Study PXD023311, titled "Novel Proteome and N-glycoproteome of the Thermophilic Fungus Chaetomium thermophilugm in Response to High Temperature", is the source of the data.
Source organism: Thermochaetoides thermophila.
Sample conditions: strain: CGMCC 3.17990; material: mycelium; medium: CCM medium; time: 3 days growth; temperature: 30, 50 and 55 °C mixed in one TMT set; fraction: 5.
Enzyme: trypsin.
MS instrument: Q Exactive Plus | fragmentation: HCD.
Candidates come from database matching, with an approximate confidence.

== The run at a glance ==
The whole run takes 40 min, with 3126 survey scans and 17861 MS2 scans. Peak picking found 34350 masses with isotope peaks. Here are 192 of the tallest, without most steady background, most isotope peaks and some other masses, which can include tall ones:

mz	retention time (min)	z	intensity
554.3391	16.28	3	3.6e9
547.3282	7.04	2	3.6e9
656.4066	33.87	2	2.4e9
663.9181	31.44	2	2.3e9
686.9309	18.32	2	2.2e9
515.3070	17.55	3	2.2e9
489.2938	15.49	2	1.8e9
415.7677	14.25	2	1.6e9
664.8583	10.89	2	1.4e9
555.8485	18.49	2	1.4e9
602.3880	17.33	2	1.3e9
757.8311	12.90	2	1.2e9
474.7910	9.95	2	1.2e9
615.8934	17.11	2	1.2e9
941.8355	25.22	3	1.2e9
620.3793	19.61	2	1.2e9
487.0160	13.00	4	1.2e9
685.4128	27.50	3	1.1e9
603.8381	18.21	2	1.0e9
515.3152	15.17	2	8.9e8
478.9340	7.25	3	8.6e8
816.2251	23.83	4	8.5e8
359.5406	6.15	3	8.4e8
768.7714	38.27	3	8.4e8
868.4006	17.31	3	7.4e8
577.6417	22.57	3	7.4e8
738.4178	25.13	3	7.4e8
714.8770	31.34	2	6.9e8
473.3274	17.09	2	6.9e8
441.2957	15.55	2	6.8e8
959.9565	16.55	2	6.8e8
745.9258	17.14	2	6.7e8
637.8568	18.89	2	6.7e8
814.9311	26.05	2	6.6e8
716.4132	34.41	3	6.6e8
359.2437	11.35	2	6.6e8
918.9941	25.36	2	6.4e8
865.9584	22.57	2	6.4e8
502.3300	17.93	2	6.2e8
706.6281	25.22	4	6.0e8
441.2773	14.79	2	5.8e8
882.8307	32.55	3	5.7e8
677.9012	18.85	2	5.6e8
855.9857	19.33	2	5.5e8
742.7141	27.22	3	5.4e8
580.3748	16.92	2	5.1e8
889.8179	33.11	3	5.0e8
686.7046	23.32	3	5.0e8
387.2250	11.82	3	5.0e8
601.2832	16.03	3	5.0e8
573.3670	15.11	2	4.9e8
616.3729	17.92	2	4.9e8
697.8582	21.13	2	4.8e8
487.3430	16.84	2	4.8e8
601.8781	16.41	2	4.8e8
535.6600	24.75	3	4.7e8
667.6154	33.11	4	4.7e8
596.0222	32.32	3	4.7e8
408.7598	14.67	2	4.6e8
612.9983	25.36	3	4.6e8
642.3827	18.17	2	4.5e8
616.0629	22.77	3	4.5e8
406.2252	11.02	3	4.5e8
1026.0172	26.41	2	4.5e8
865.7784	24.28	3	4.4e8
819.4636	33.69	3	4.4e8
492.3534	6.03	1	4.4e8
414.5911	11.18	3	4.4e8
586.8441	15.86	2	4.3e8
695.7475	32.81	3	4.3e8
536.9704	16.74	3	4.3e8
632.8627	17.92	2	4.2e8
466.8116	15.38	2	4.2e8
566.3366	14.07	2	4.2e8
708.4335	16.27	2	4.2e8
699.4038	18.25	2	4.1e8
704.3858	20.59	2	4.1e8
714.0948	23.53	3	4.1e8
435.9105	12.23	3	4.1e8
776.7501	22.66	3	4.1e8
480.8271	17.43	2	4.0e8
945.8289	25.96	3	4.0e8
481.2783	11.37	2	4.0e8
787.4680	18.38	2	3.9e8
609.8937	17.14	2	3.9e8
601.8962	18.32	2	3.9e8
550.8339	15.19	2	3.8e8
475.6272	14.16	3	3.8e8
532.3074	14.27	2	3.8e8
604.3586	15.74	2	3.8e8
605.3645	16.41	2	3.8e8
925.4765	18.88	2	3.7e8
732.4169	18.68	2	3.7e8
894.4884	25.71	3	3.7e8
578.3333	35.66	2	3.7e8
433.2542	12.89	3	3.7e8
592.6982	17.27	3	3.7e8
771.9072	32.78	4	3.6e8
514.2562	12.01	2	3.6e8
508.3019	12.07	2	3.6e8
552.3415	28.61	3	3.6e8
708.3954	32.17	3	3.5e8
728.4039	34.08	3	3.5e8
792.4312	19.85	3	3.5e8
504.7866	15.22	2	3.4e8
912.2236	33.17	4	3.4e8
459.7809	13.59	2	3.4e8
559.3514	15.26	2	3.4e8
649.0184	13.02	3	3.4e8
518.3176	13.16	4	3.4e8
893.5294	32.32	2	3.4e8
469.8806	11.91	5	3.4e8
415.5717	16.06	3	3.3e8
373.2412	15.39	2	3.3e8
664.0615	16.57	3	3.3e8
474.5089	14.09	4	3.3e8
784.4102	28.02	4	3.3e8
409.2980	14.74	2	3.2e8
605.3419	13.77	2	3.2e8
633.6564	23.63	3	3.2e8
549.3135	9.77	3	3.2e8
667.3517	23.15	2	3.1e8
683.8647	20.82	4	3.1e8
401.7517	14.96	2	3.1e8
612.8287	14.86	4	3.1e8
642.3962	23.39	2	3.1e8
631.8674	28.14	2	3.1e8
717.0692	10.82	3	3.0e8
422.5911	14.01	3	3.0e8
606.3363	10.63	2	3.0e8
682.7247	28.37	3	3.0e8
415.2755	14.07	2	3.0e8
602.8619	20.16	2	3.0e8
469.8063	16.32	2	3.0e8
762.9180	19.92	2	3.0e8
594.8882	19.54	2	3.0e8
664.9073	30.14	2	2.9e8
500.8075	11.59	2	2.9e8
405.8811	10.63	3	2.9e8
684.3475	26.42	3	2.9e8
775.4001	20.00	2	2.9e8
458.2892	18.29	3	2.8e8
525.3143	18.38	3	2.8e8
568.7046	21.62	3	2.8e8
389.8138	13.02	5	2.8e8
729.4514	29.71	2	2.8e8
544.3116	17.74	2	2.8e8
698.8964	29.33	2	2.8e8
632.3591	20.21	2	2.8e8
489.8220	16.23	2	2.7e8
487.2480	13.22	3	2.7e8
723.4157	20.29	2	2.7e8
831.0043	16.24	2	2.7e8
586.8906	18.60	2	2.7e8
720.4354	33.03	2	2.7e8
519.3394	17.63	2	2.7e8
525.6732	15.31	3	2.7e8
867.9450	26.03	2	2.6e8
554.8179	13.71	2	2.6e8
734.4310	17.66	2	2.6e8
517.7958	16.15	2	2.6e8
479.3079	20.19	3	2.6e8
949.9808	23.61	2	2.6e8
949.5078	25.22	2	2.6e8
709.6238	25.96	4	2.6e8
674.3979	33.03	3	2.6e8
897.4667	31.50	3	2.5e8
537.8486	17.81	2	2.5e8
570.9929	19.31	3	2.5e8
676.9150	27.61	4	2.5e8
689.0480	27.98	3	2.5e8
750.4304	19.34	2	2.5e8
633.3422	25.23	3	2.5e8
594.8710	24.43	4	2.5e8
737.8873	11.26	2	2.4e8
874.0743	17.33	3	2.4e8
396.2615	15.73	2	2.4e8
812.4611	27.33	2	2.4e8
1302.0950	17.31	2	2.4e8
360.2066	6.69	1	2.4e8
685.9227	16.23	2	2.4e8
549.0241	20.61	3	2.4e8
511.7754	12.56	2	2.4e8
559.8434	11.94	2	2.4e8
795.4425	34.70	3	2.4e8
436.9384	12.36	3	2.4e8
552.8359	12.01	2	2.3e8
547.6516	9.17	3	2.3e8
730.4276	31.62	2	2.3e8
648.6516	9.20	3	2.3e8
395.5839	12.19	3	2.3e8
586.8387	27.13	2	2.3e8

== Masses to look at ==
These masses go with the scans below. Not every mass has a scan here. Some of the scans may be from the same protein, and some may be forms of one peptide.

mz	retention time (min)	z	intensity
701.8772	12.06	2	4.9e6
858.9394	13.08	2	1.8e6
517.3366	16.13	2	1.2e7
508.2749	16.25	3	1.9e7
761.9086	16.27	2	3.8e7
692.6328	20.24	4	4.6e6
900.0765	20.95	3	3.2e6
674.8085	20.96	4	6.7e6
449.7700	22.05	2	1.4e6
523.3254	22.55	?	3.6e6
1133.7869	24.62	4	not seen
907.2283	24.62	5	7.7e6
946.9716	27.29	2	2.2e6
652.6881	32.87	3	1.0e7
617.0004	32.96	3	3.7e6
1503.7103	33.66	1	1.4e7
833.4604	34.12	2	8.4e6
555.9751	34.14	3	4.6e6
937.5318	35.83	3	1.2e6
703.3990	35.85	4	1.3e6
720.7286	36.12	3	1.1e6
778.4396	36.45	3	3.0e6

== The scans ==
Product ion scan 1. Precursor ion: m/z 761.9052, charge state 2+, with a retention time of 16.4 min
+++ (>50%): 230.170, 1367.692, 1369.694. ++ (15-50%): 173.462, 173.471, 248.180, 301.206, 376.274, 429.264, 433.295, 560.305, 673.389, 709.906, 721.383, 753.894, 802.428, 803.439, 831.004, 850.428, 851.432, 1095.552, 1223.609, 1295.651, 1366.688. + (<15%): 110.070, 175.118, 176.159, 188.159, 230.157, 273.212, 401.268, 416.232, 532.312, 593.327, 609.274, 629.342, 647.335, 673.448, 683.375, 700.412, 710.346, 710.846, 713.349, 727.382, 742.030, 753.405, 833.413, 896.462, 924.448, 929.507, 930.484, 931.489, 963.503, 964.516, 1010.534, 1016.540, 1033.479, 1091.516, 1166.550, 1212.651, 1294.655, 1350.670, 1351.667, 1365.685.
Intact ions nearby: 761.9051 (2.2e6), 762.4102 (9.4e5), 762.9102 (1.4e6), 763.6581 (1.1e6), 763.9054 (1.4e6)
Candidate: (+229.16)-AQMLEQC(+57.02)GK(+229.16)
Confidence: 0.99
Not ruled out: -
Protein: Tryptophan synthase (CTHT_0000630, G0RYU7, Chaetomium thermophilum)
Ion assignments:
- tag ion, 230.17
- a1, 273.21
- b1, 301.21
- y1, 376.27
- a2, 401.27
- b2, 429.26
- y2, 433.30
- a3, 532.31
- b3, 560.31
- y3, 593.33
- b4, 673.39
- y4, 721.38
- b5, 802.43
- y5, 850.43
- y5 13C, 851.43
- b6, 930.48
- b6 13C, 931.49
- y6, 963.50

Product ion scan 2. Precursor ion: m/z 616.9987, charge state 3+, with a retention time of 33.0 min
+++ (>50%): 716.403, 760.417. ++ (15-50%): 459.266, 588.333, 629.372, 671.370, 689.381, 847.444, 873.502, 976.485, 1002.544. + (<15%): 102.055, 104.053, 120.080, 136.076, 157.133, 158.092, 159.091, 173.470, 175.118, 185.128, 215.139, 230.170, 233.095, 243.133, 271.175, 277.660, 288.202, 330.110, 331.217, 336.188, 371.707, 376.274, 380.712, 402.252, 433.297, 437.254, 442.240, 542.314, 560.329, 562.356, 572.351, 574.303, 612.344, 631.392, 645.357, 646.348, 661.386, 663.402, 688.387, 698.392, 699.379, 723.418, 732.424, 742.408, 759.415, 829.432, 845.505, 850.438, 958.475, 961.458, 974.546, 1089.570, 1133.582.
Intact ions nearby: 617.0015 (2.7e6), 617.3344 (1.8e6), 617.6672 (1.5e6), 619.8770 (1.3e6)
Candidate: (+229.16)-TAWTALEMSGLGNLR
Confidence: 0.99
Not ruled out: -
Protein: Uncharacterized protein (CTHT_0013540, G0S1G7, Chaetomium thermophilum)
Ion assignments:
- imm. E, 102.06
- imm. M, 104.05
- internal AL-CO, 157.13
- y1-NH3, 158.09
- imm. W, 159.09
- y1, 175.12
- internal AL, 185.13
- internal LE-CO, 215.14
- tag ion, 230.17
- internal LE, 243.13
- y2-NH3, 271.18
- y2, 288.20
- b1, 331.22
- b2, 402.25
- y4-NH3, 442.24
- y4, 459.27
- y5, 572.35
- b3, 588.33
- y6-NH3, 612.34
- y6, 629.37
- a4, 661.39
- b4-H2O, 671.37
- b4, 689.38
- y7-H2O, 698.39
- y7-NH3, 699.38
- y7, 716.40
- a5, 732.42
- b5-H2O, 742.41
- b5, 760.42
- y8-H2O, 829.43
- a6, 845.51
- y8, 847.44
- b6, 873.50
- y9-H2O, 958.48
- a7, 974.55
- y9, 976.49
- b7, 1002.54
- y10, 1089.57
- b8, 1133.58

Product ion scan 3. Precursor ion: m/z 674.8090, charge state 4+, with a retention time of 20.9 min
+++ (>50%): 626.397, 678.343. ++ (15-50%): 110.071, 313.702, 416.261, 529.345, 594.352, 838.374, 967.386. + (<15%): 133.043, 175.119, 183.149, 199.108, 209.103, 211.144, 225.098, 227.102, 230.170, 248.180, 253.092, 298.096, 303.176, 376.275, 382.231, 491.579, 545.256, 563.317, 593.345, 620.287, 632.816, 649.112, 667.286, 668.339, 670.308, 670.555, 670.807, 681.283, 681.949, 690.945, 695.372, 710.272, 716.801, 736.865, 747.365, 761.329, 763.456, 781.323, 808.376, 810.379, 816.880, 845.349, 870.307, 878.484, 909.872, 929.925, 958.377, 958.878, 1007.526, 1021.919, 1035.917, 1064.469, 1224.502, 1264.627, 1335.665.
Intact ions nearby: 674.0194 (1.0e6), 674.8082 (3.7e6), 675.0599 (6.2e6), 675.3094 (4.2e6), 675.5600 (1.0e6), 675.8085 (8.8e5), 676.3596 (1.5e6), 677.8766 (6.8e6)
Candidate: (+229.16)-WFDC(+57.02)PEC(+57.02)HAEQEDHPLLQR
Confidence: 0.99
Not ruled out: -
Protein: CHY-type domain-containing protein (CTHT_0069860, G0SHF7, Chaetomium thermophilum)
Ion assignments:
- imm. H, 110.07
- imm. C(cam), 133.04
- y1, 175.12
- internal PL-CO, 183.15
- internal PE-CO, 199.11
- internal HA, 209.10
- internal PL, 211.14
- internal DH-CO, 225.10
- internal PE, 227.10
- tag ion, 230.17
- internal DH, 253.09
- internal C(+57.02)H, 298.10
- y2, 303.18
- y5 2+, 313.70
- y6 2+, 382.23
- y3, 416.26
- y12 3+, 491.58
- y4, 529.35
- b2, 563.32
- y15 3+, 620.29
- y5, 626.40
- y10 2+, 632.82
- y11 2+, 668.34
- p-H2O 4+, 670.31
- p-NH3 4+, 670.56
- p-NH3 4+ 13C, 670.81
- b3, 678.34
- b8 2+, 681.28
- b14 3+, 690.95
- b9 2+, 716.80
- y12 2+, 736.87
- y6, 763.46
- b10 2+, 781.32
- a4, 810.38
- y13 2+, 816.88
- b4, 838.37
- b11 2+, 845.35
- y7, 878.48
- b12 2+, 909.87
- y15 2+, 929.93
- b13-H2O 2+, 958.38
- b13-NH3 2+, 958.88
- b13 2+, 967.39
- y8, 1007.53
- b14 2+, 1035.92
- b6, 1064.47
- b7, 1224.50
- y10, 1264.63
- y11, 1335.67

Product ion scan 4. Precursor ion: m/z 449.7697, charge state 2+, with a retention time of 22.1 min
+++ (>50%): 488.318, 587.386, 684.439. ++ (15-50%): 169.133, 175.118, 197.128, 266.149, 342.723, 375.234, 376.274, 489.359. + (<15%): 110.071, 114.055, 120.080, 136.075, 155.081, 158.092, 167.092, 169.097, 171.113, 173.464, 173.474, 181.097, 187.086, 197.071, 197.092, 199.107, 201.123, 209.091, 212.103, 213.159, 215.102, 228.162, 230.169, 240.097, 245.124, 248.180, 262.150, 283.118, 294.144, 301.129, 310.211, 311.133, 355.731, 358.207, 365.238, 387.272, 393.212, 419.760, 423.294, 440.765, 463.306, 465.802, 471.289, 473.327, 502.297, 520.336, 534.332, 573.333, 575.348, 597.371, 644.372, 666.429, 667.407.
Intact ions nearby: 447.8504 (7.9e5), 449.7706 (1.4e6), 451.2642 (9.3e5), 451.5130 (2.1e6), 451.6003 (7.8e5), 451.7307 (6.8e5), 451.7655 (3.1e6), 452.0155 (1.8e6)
Candidate: (+42.01)-ATPVLLSR
Confidence: 0.99
Not ruled out: -
Protein: RRM domain-containing protein (CTHT_0002050, G0RZ83, Chaetomium thermophilum)
Ion assignments:
- b1, 114.06
- y1-NH3, 158.09
- internal PV-CO, 169.13
- internal TP-CO, 171.11
- y1, 175.12
- internal TP-H2O, 181.10
- b2-H2O, 197.09
- internal PV, 197.13
- internal TP, 199.11
- internal LS, 201.12
- internal VL, 213.16
- b2, 215.10
- y2-NH3, 245.12
- y2, 262.15
- b3-H2O, 294.14
- internal PVL, 310.21
- y6 2+, 342.72
- y3-NH3, 358.21
- y3, 375.23
- b4-H2O, 393.21
- internal PVLL, 423.29
- p-H2O 2+, 440.77
- y4-NH3, 471.29
- y4, 488.32
- y5, 587.39
- y6-H2O, 666.43
- y6-NH3, 667.41
- y6, 684.44

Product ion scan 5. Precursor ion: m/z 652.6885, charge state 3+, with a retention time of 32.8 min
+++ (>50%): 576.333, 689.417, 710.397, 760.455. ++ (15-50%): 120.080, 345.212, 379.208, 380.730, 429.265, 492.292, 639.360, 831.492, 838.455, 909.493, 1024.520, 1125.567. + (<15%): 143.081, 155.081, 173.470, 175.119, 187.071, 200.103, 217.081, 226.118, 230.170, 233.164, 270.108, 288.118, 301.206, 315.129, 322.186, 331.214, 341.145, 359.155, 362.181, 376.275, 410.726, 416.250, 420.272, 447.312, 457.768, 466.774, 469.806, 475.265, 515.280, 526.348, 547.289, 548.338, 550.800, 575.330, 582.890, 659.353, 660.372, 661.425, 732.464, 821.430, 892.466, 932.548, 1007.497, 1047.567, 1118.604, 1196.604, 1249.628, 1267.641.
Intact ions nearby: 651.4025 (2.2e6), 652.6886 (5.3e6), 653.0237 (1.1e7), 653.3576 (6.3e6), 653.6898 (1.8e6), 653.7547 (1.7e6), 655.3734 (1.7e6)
Candidate: (+229.16)-AQFIAATDAQAFIGFR
Confidence: 0.99
Not ruled out: -
Protein: Tryptophan synthase (CTHT_0000630, G0RYU7, Chaetomium thermophilum)
Ion assignments:
- imm. F, 120.08
- internal AA, 143.08
- y1, 175.12
- internal DA, 187.07
- internal AQ, 200.10
- internal TD, 217.08
- tag ion, 230.17
- internal ATD-H2O, 270.11
- internal ATD, 288.12
- b1, 301.21
- internal DAQ, 315.13
- y2, 322.19
- internal AATD, 359.16
- y3-NH3, 362.18
- y3, 379.21
- b2, 429.27
- y4-NH3, 475.27
- y4, 492.29
- a3, 548.34
- b3, 576.33
- y5, 639.36
- a4, 661.43
- b4, 689.42
- y6, 710.40
- a5, 732.46
- b5, 760.46
- y7-NH3, 821.43
- b6, 831.49
- y7, 838.46
- y8-NH3, 892.47
- y8, 909.49
- y9-NH3, 1007.50
- y9, 1024.52
- b8, 1047.57
- b9, 1118.60
- y10, 1125.57
- y11, 1196.60
- y12-H2O, 1249.63
- y12, 1267.64

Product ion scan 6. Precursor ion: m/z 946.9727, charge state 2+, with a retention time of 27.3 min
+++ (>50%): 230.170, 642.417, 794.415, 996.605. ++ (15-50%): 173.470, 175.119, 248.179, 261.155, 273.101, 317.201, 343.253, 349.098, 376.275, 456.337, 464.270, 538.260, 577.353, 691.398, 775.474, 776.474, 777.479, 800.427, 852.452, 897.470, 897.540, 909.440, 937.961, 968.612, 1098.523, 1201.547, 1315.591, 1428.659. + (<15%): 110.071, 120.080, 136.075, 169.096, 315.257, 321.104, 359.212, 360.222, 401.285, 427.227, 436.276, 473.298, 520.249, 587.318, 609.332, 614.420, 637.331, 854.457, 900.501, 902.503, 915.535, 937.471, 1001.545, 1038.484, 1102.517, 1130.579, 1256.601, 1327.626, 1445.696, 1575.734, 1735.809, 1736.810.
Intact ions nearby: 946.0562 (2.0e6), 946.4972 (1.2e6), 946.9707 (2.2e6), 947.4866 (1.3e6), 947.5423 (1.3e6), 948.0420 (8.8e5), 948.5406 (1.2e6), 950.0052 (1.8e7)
Candidate: (+229.16)-SFLNYEDASAYVAGR isolated at M+1
Confidence: 0.99
Not ruled out: -
Protein: Ribonuclease H (CTHT_0047370, G0S9W0, Chaetomium thermophilum)
Ion assignments:
- imm. F, 120.08
- imm. Y, 136.08
- y1, 175.12
- tag ion, 230.17
- b1, 317.20
- a2, 436.28
- b2, 464.27
- b3, 577.35
- b4, 691.40
- y8, 794.42
- b5, 854.46
- y9, 909.44
- p-H2O 2+, 937.47
- p-NH3 2+, 937.96
- y10, 1038.48
- b7, 1098.52
- y11, 1201.55
- b9, 1256.60
- y12, 1315.59
- b10, 1327.63
- y13, 1428.66
- y14, 1575.73

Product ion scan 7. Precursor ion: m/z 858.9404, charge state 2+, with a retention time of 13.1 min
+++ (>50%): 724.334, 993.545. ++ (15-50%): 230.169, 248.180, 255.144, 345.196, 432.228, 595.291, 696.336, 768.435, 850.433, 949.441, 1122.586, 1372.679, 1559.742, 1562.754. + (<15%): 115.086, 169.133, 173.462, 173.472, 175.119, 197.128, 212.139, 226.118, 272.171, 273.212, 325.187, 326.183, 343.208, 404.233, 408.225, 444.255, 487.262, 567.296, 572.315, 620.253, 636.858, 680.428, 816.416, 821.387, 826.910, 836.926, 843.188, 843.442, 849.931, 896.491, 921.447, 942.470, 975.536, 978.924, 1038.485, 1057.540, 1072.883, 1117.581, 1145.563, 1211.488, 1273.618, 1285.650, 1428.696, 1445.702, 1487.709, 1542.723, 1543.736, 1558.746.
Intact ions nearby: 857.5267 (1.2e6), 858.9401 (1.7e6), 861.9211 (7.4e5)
Candidate: (+229.16)-DSYEPQPVQTAPR
Confidence: 0.99
Not ruled out: -
Protein: Uncharacterized protein (CTHT_0013540, G0S1G7, Chaetomium thermophilum)
Ion assignments:
- internal PV-CO, 169.13
- y1, 175.12
- internal PV, 197.13
- internal PQ, 226.12
- tag ion, 230.17
- y2-NH3, 255.14
- y2, 272.17
- internal QPV, 325.19
- y3-NH3, 326.18
- y3, 343.21
- b1, 345.20
- a2, 404.23
- b2, 432.23
- y4, 444.26
- a3, 567.30
- y5, 572.32
- b3, 595.29
- a4, 696.34
- b4, 724.33
- y7, 768.44
- b5, 821.39
- p-H2O 2+, 849.93
- p-NH3 2+, 850.43
- y8, 896.49
- a6, 921.45
- b6, 949.44
- y9-H2O, 975.54
- y9, 993.55
- y10, 1122.59
- b8, 1145.56
- b9, 1273.62
- y11, 1285.65
- y12, 1372.68
- b11, 1445.70

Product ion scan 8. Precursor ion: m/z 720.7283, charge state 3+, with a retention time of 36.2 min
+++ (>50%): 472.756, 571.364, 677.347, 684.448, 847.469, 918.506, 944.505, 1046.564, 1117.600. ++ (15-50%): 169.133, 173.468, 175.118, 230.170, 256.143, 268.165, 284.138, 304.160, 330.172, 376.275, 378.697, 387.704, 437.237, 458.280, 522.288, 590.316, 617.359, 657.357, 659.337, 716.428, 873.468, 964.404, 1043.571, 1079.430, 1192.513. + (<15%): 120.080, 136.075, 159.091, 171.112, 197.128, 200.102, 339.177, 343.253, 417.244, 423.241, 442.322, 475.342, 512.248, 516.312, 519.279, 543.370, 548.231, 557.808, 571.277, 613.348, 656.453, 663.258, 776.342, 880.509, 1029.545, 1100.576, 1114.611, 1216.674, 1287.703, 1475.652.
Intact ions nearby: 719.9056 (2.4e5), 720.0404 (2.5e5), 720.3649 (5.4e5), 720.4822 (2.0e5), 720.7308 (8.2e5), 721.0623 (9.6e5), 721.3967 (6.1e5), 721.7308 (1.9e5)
Candidate: (+229.16)-AM(+15.99)AASPVAVAQAMVTVLER
Confidence: 0.99
Not ruled out: -
Protein: RRM domain-containing protein (CTHT_0002050, G0RZ83, Chaetomium thermophilum)
Ion assignments:
- internal PV-CO, 169.13
- internal VA, 171.11
- y1, 175.12
- internal PV, 197.13
- internal AQ, 200.10
- tag ion, 230.17
- internal PVA, 268.17
- y2, 304.16
- y3, 417.24
- y4, 516.31
- b3, 519.28
- b4, 590.32
- b5-CH4SO, 613.35
- y5, 617.36
- b5-H2O, 659.34
- b5, 677.35
- y6, 716.43
- y7, 847.47
- b7, 873.47
- b8-CH4SO, 880.51
- y8, 918.51
- b8, 944.51
- y9-NH3, 1029.55
- b9, 1043.57
- y9, 1046.56
- y10-NH3, 1100.58
- b10, 1114.61
- y10, 1117.60
- y11, 1216.67
- y12, 1287.70

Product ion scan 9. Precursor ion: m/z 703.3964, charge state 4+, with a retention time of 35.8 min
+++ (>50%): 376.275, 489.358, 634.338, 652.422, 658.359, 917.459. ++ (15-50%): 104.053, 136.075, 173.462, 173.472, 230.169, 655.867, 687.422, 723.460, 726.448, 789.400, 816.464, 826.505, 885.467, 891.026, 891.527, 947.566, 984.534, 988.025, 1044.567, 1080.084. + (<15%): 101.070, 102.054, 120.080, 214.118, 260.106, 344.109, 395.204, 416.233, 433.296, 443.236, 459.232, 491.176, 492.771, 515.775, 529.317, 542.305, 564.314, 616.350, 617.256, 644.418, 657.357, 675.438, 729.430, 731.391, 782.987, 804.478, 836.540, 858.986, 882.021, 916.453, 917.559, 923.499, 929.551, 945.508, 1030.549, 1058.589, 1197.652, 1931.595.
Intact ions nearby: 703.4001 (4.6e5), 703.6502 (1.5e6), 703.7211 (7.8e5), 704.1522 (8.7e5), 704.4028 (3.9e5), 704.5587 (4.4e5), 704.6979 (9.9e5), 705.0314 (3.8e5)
Candidate: (+229.16)-ADLEMQIESLK(+229.16)EELAYLK(+229.16)
Confidence: 0.99
Not ruled out: -
Protein: Keratin, type I cytoskeletal 14 (KRT14, P02533, Homo sapiens) (or a close relative), a common contaminant
Ion assignments:
- imm. Q, 101.07
- imm. E, 102.05
- imm. M, 104.05
- imm. Y, 136.08
- tag ion, 230.17
- internal MQ, 260.11
- y1, 376.28
- b2, 416.23
- y2, 489.36
- b3, 529.32
- internal K(+229.16)EE, 616.35
- y3, 652.42
- b4, 658.36
- internal ESLK(+229.16), 687.42
- y4, 723.46
- y8 2+, 726.45
- internal LK(+229.16)EE, 729.43
- y9 2+, 782.99
- b5, 789.40
- y10 2+, 826.51
- y5, 836.54
- b11 2+, 858.99
- y11-H2O 2+, 882.02
- y11 2+, 891.03
- y11 2+ 13C, 891.53
- b6, 917.46
- b12 2+, 923.50
- y12 2+, 947.57
- b13 2+, 988.03
- b7, 1030.55
- b14 2+, 1044.57
- b15 2+, 1080.08

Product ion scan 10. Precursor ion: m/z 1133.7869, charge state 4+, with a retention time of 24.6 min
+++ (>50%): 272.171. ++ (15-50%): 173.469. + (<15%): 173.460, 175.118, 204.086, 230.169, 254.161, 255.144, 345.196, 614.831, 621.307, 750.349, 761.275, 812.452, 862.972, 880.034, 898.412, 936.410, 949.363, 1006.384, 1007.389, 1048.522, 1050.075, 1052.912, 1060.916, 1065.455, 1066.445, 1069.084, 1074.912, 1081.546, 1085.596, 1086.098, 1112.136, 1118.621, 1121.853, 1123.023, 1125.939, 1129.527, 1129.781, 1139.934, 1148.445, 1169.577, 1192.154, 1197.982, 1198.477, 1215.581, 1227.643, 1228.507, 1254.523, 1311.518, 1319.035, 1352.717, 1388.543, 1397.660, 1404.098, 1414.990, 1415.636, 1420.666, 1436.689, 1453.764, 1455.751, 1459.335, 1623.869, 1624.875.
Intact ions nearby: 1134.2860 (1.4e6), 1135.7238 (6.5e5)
Candidate: (+229.16)-DFEEADEYC(+57.02)PHC(+57.02)DNHFVLEAVTPK(+229.16)PAITVEGDDPR isolated at M+1
Confidence: 0.99
Not ruled out: -
Protein: CHY-type domain-containing protein (CTHT_0069860, G0SHF7, Chaetomium thermophilum)
Ion assignments:
- y1, 175.12
- tag ion, 230.17
- y2-H2O, 254.16
- y2-NH3, 255.14
- y2, 272.17
- b1, 345.20
- b3, 621.31
- b4, 750.35
- internal PHC(+57.02)DNH, 761.28
- y13 2+, 812.45
- y14 2+, 862.97
- b6, 936.41
- b13 2+, 949.36
- b14 2+, 1006.38
- y26 3+, 1048.52
- b7, 1065.46
- y18 2+, 1069.08
- b15 2+, 1074.91
- y19 2+, 1118.62
- b16-NH3 2+, 1139.93
- b16 2+, 1148.45
- y11, 1169.58
- y20 2+, 1192.15
- b17 2+, 1197.98
- b17 2+ 13C, 1198.48
- b8, 1228.51
- b18 2+, 1254.52
- b19 2+, 1319.04
- b9, 1388.54
- b21 2+, 1404.10
- b33 3+, 1420.67

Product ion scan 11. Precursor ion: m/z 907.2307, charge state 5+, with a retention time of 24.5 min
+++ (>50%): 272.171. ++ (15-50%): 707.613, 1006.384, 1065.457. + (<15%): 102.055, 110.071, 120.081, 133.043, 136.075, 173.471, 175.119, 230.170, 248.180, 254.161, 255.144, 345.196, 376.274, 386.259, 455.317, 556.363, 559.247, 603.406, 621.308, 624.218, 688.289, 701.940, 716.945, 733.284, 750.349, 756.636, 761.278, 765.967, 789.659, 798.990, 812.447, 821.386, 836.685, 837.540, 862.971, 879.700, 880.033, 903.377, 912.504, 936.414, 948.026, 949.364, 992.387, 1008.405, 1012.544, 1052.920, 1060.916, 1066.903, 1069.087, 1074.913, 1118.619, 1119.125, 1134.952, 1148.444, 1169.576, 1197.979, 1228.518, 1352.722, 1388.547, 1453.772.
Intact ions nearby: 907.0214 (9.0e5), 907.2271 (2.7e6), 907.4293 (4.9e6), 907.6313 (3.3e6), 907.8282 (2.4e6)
Candidate: (+229.16)-DFEEADEYC(+57.02)PHC(+57.02)DNHFVLEAVTPK(+229.16)PAITVEGDDPR isolated at M+1
Confidence: 0.99
Not ruled out: -
Protein: CHY-type domain-containing protein (CTHT_0069860, G0SHF7, Chaetomium thermophilum)
Ion assignments:
- imm. E, 102.06
- imm. H, 110.07
- imm. F, 120.08
- imm. C(cam), 133.04
- imm. Y, 136.08
- y1, 175.12
- tag ion, 230.17
- y2-H2O, 254.16
- y2-NH3, 255.14
- y2, 272.17
- b1, 345.20
- internal PK(+229.16), 455.32
- internal TPK(+229.16), 556.36
- y5, 559.25
- b3, 621.31
- internal PHC(+57.02)DN, 624.22
- y6, 688.29
- b15 3+, 716.95
- b4, 750.35
- internal PHC(+57.02)DNH, 761.28
- b16 3+, 765.97
- b17 3+, 798.99
- y13 2+, 812.45
- b5, 821.39
- b18 3+, 836.69
- internal PK(+229.16)PAIT, 837.54
- y14 2+, 862.97
- b19 3+, 879.70
- b19 3+ 13C, 880.03
- b20 3+, 903.38
- y15 2+, 912.50
- b6, 936.41
- y16 2+, 948.03
- b13 2+, 949.36
- b14 2+, 1006.38
- y17 2+, 1012.54
- b7, 1065.46
- y18 2+, 1069.09
- b15 2+, 1074.91
- y19 2+, 1118.62
- y19 2+ 13C, 1119.13
- b16 2+, 1148.44
- y11, 1169.58
- b17 2+, 1197.98
- b8, 1228.52
- b9, 1388.55

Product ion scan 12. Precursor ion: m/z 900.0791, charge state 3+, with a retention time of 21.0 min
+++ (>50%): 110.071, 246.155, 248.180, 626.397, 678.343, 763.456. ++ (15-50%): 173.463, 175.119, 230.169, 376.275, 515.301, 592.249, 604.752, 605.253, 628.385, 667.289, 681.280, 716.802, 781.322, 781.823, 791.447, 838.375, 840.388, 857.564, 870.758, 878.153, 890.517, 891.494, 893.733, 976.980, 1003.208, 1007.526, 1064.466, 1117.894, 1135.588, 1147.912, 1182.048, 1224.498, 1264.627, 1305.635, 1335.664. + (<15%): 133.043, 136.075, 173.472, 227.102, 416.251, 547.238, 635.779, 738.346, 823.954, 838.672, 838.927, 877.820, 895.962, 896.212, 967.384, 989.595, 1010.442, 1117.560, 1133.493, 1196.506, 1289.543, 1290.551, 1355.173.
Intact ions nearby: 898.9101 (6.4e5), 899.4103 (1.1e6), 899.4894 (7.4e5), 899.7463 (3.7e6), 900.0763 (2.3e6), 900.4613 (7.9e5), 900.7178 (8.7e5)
Candidate: (+229.16)-WFDC(+57.02)PEC(+57.02)HAEQEDHPLLQR isolated at M+2
Confidence: 0.99
Not ruled out: -
Protein: CHY-type domain-containing protein (CTHT_0069860, G0SHF7, Chaetomium thermophilum)
Ion assignments:
- imm. H, 110.07
- imm. C(cam), 133.04
- y1, 175.12
- tag ion, 230.17
- b1, 416.25
- y5, 626.40
- b3, 678.34
- b8 2+, 681.28
- b9 2+, 716.80
- y6, 763.46
- b10 2+, 781.32
- b10 2+ 13C, 781.82
- b4, 838.38
- p-NH3 3+, 893.73
- b13 2+, 967.38
- y8, 1007.53
- b6, 1064.47
- y9, 1135.59
- a7, 1196.51
- b7, 1224.50
- y10, 1264.63
- y11, 1335.66

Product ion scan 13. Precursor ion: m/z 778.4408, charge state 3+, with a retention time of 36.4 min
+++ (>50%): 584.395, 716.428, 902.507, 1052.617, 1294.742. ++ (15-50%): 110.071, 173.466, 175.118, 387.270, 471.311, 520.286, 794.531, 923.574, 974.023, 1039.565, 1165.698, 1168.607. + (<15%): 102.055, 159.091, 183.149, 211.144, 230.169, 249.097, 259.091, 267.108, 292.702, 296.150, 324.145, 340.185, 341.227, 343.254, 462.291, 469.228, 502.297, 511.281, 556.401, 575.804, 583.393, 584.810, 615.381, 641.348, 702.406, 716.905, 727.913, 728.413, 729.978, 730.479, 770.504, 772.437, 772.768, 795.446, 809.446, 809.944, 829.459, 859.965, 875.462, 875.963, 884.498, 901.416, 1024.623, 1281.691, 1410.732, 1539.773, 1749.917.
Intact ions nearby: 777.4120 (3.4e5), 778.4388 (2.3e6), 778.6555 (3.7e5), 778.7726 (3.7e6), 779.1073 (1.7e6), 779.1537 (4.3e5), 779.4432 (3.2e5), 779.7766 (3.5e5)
Candidate: (+229.16)-LQIPIEEIEHWTIDVIR
Confidence: 0.99
Not ruled out: -
Protein: Eukaryotic translation initiation factor 3 subunit M (CTHT_0054340, G0SBP8, Chaetomium thermophilum)
Ion assignments:
- imm. E, 102.06
- imm. H, 110.07
- imm. W, 159.09
- y1, 175.12
- internal IP-CO, 183.15
- internal IP, 211.14
- tag ion, 230.17
- internal EH-H2O, 249.10
- internal EE, 259.09
- internal EH, 267.11
- internal HW-CO, 296.15
- internal HW, 324.15
- internal PIE, 340.19
- b1, 343.25
- y3, 387.27
- internal PIEE, 469.23
- b2, 471.31
- y4, 502.30
- y8-H2O 2+, 511.28
- y8 2+, 520.29
- a3, 556.40
- y9-H2O 2+, 575.80
- b3, 584.40
- y9 2+, 584.81
- y5, 615.38
- y10 2+, 641.35
- y6, 716.43
- p-H2O 3+, 772.44
- p-NH3 3+, 772.77
- b5, 794.53
- b11 2+, 809.45
- b11 2+ 13C, 809.94
- b12 2+, 859.97
- y14 2+, 875.46
- y14 2+ 13C, 875.96
- y7-H2O, 884.50
- y7, 902.51
- b6, 923.57
- b14 2+, 974.02
- a7, 1024.62
- y8, 1039.57
- b7, 1052.62
- b8, 1165.70
- y9, 1168.61
- y10, 1281.69
- b9, 1294.74
- y11, 1410.73
- y12, 1539.77
- y14, 1749.92

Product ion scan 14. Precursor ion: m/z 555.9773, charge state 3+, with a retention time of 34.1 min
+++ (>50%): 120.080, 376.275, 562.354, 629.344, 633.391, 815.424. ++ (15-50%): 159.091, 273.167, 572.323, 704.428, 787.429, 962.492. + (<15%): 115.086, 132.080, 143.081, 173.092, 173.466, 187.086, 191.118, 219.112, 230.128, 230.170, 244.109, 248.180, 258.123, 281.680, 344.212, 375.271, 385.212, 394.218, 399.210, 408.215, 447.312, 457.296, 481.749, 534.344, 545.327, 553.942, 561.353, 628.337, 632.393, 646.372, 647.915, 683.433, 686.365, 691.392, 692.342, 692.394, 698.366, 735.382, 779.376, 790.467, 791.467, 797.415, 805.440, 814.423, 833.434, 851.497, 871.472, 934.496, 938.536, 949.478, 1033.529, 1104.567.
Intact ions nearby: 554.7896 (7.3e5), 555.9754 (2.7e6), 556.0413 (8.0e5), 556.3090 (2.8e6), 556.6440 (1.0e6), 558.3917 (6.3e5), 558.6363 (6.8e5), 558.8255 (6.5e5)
Candidate: (+229.16)-NLDGWFAAWK(+229.16)
Confidence: 0.99
Not ruled out: -
Protein: Eukaryotic translation initiation factor 3 subunit M (CTHT_0054340, G0SBP8, Chaetomium thermophilum)
Ion assignments:
- internal AA-CO, 115.09
- imm. F, 120.08
- internal AA, 143.08
- imm. W, 159.09
- internal FA-CO, 191.12
- internal FA, 219.11
- internal AW-CO, 230.13
- tag ion, 230.17
- internal GW, 244.11
- internal AW, 258.12
- y2-NH3 2+, 273.17
- y2 2+, 281.68
- b1, 344.21
- y1, 376.28
- b2, 457.30
- y2-NH3, 545.33
- y2, 562.35
- b3, 572.32
- b4, 629.34
- y3, 633.39
- y4, 704.43
- a5, 787.43
- b5-H2O, 797.42
- b5, 815.42
- y5, 851.50
- a6, 934.50
- b6, 962.49
- b7, 1033.53
- b8, 1104.57

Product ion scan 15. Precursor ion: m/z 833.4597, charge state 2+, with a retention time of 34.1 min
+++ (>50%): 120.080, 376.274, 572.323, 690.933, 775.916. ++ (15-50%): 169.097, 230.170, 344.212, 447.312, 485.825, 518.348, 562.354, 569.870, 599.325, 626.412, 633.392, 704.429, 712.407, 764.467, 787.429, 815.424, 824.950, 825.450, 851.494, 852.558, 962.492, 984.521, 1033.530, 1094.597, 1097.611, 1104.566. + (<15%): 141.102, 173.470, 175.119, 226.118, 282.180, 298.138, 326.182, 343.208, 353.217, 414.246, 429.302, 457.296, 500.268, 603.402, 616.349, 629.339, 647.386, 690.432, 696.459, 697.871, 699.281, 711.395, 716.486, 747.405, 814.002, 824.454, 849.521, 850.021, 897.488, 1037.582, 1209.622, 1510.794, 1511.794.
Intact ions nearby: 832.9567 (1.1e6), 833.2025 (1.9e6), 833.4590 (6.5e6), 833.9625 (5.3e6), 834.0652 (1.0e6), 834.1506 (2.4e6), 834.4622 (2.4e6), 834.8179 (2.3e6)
Same neutral mass as scan 14, in a different charge state and at about the same time. Shared peaks include scan 14's b6, b7, b8, y1, y2, y3, y4 and y5.
Candidate: (+229.16)-NLDGWFAAWK(+229.16)
Confidence: 0.99
Not ruled out: -
Protein: Eukaryotic translation initiation factor 3 subunit M (CTHT_0054340, G0SBP8, Chaetomium thermophilum)
Ion assignments:
- imm. F, 120.08
- tag ion, 230.17
- b1, 344.21
- y1, 376.27
- a2, 429.30
- b2, 457.30
- y2, 562.35
- b3, 572.32
- b4, 629.34
- y3, 633.39
- y4, 704.43
- a5, 787.43
- b5, 815.42
- p-H2O 2+, 824.45
- p-NH3 2+, 824.95
- p-NH3 2+ 13C, 825.45
- y5, 851.49
- b6, 962.49
- b7, 1033.53
- y6, 1037.58
- y7, 1094.60
- b8, 1104.57
- y8, 1209.62

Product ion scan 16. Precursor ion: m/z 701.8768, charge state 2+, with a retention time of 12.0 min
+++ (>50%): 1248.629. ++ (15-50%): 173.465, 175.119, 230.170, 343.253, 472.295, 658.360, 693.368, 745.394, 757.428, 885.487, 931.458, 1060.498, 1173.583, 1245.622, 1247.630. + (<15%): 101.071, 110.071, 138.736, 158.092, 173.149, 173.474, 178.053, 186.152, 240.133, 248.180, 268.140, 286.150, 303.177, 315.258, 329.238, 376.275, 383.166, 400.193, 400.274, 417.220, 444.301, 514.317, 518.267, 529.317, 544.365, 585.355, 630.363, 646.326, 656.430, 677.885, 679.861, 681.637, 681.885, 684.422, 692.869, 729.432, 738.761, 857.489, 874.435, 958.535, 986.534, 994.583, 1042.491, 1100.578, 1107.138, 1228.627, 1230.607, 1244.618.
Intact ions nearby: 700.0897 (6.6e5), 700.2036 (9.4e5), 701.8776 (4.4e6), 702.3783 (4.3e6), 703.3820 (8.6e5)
Candidate: (+229.16)-LEGEVQTNQR
Confidence: 0.99
Not ruled out: -
Protein: Ribonuclease H (CTHT_0047370, G0S9W0, Chaetomium thermophilum)
Ion assignments:
- imm. Q, 101.07
- y1-NH3, 158.09
- y1, 175.12
- tag ion, 230.17
- y2-NH3, 286.15
- y2, 303.18
- a1, 315.26
- b1, 343.25
- y3-NH3, 400.19
- y3, 417.22
- a2, 444.30
- b2, 472.30
- y4, 518.27
- b3, 529.32
- a4, 630.36
- y5, 646.33
- b4, 658.36
- p-H2O 2+, 692.87
- p-NH3 2+, 693.37
- a5, 729.43
- y6, 745.39
- b5, 757.43
- a6, 857.49
- y7, 874.44
- b6, 885.49
- y8, 931.46
- a7, 958.54
- b7, 986.53
- y9-H2O, 1042.49
- y9, 1060.50
- b8, 1100.58
- b9, 1228.63

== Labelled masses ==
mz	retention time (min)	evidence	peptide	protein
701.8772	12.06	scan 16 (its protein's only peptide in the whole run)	(+229.16)-LEGEVQTNQR	Ribonuclease H (G0S9W0) (rests on one peptide)
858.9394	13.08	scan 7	(+229.16)-DSYEPQPVQTAPR	Uncharacterized protein (G0S1G7)
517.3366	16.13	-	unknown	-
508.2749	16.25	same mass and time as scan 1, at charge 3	(+229.16)-AQMLEQC(+57.02)GK(+229.16)	Tryptophan synthase (G0RYU7)
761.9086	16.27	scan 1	(+229.16)-AQMLEQC(+57.02)GK(+229.16)	Tryptophan synthase (G0RYU7)
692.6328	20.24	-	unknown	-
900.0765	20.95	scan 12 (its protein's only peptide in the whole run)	(+229.16)-WFDC(+57.02)PEC(+57.02)HAEQEDHPLLQR isolated at M+2	CHY-type domain-containing protein (G0SHF7) (rests on one peptide)
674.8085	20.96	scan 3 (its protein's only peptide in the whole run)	(+229.16)-WFDC(+57.02)PEC(+57.02)HAEQEDHPLLQR	CHY-type domain-containing protein (G0SHF7) (rests on one peptide)
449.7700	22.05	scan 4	(+42.01)-ATPVLLSR	RRM domain-containing protein (G0RZ83)
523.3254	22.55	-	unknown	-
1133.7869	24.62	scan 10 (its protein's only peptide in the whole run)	(+229.16)-DFEEADEYC(+57.02)PHC(+57.02)DNHFVLEAVTPK(+229.16)PAITVEGDDPR isolated at M+1	CHY-type domain-containing protein (G0SHF7) (rests on one peptide)
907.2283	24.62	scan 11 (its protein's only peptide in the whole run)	(+229.16)-DFEEADEYC(+57.02)PHC(+57.02)DNHFVLEAVTPK(+229.16)PAITVEGDDPR isolated at M+1	CHY-type domain-containing protein (G0SHF7) (rests on one peptide)
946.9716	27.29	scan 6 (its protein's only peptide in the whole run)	(+229.16)-SFLNYEDASAYVAGR isolated at M+1	Ribonuclease H (G0S9W0) (rests on one peptide)
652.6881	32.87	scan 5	(+229.16)-AQFIAATDAQAFIGFR	Tryptophan synthase (G0RYU7)
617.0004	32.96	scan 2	(+229.16)-TAWTALEMSGLGNLR	Uncharacterized protein (G0S1G7)
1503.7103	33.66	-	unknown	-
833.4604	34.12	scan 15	(+229.16)-NLDGWFAAWK(+229.16)	Eukaryotic translation initiation factor 3 subunit M (G0SBP8)
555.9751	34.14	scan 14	(+229.16)-NLDGWFAAWK(+229.16)	Eukaryotic translation initiation factor 3 subunit M (G0SBP8)
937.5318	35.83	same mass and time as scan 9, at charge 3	(+229.16)-ADLEMQIESLK(+229.16)EELAYLK(+229.16)	KRT14 of Homo sapiens (or a close relative), a contaminant
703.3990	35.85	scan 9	(+229.16)-ADLEMQIESLK(+229.16)EELAYLK(+229.16)	KRT14 of Homo sapiens (or a close relative), a contaminant
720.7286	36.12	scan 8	(+229.16)-AM(+15.99)AASPVAVAQAMVTVLER	RRM domain-containing protein (G0RZ83)
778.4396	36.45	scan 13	(+229.16)-LQIPIEEIEHWTIDVIR	Eukaryotic translation initiation factor 3 subunit M (G0SBP8)

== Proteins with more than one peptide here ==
- Scans 1 and 5: 2 peptides of Tryptophan synthase (CTHT_0000630, G0RYU7, Chaetomium thermophilum). These scans cover residues 515-523 and 623-638 of its 704 residues.
- Scans 2 and 7: 2 peptides of Uncharacterized protein (CTHT_0013540, G0S1G7, Chaetomium thermophilum). These scans cover residues 285-299 and 483-495 of its 1012 residues.
- Scans 3, 10, 11 and 12: 2 peptides of CHY-type domain-containing protein (CTHT_0069860, G0SHF7, Chaetomium thermophilum). These scans cover residues 20-38 and 58-92 of its 125 residues.
- Scans 4 and 8: 2 peptides of RRM domain-containing protein (CTHT_0002050, G0RZ83, Chaetomium thermophilum). These scans cover residues 2-9 and 611-629 of its 805 residues.
- Scans 6 and 16: 2 peptides of Ribonuclease H (CTHT_0047370, G0S9W0, Chaetomium thermophilum). These scans cover residues 76-90 and 224-233 of its 335 residues.
- Scans 13, 14 and 15: 2 peptides of Eukaryotic translation initiation factor 3 subunit M (CTHT_0054340, G0SBP8, Chaetomium thermophilum). These scans cover residues 307-316 and 471-487 of its 587 residues.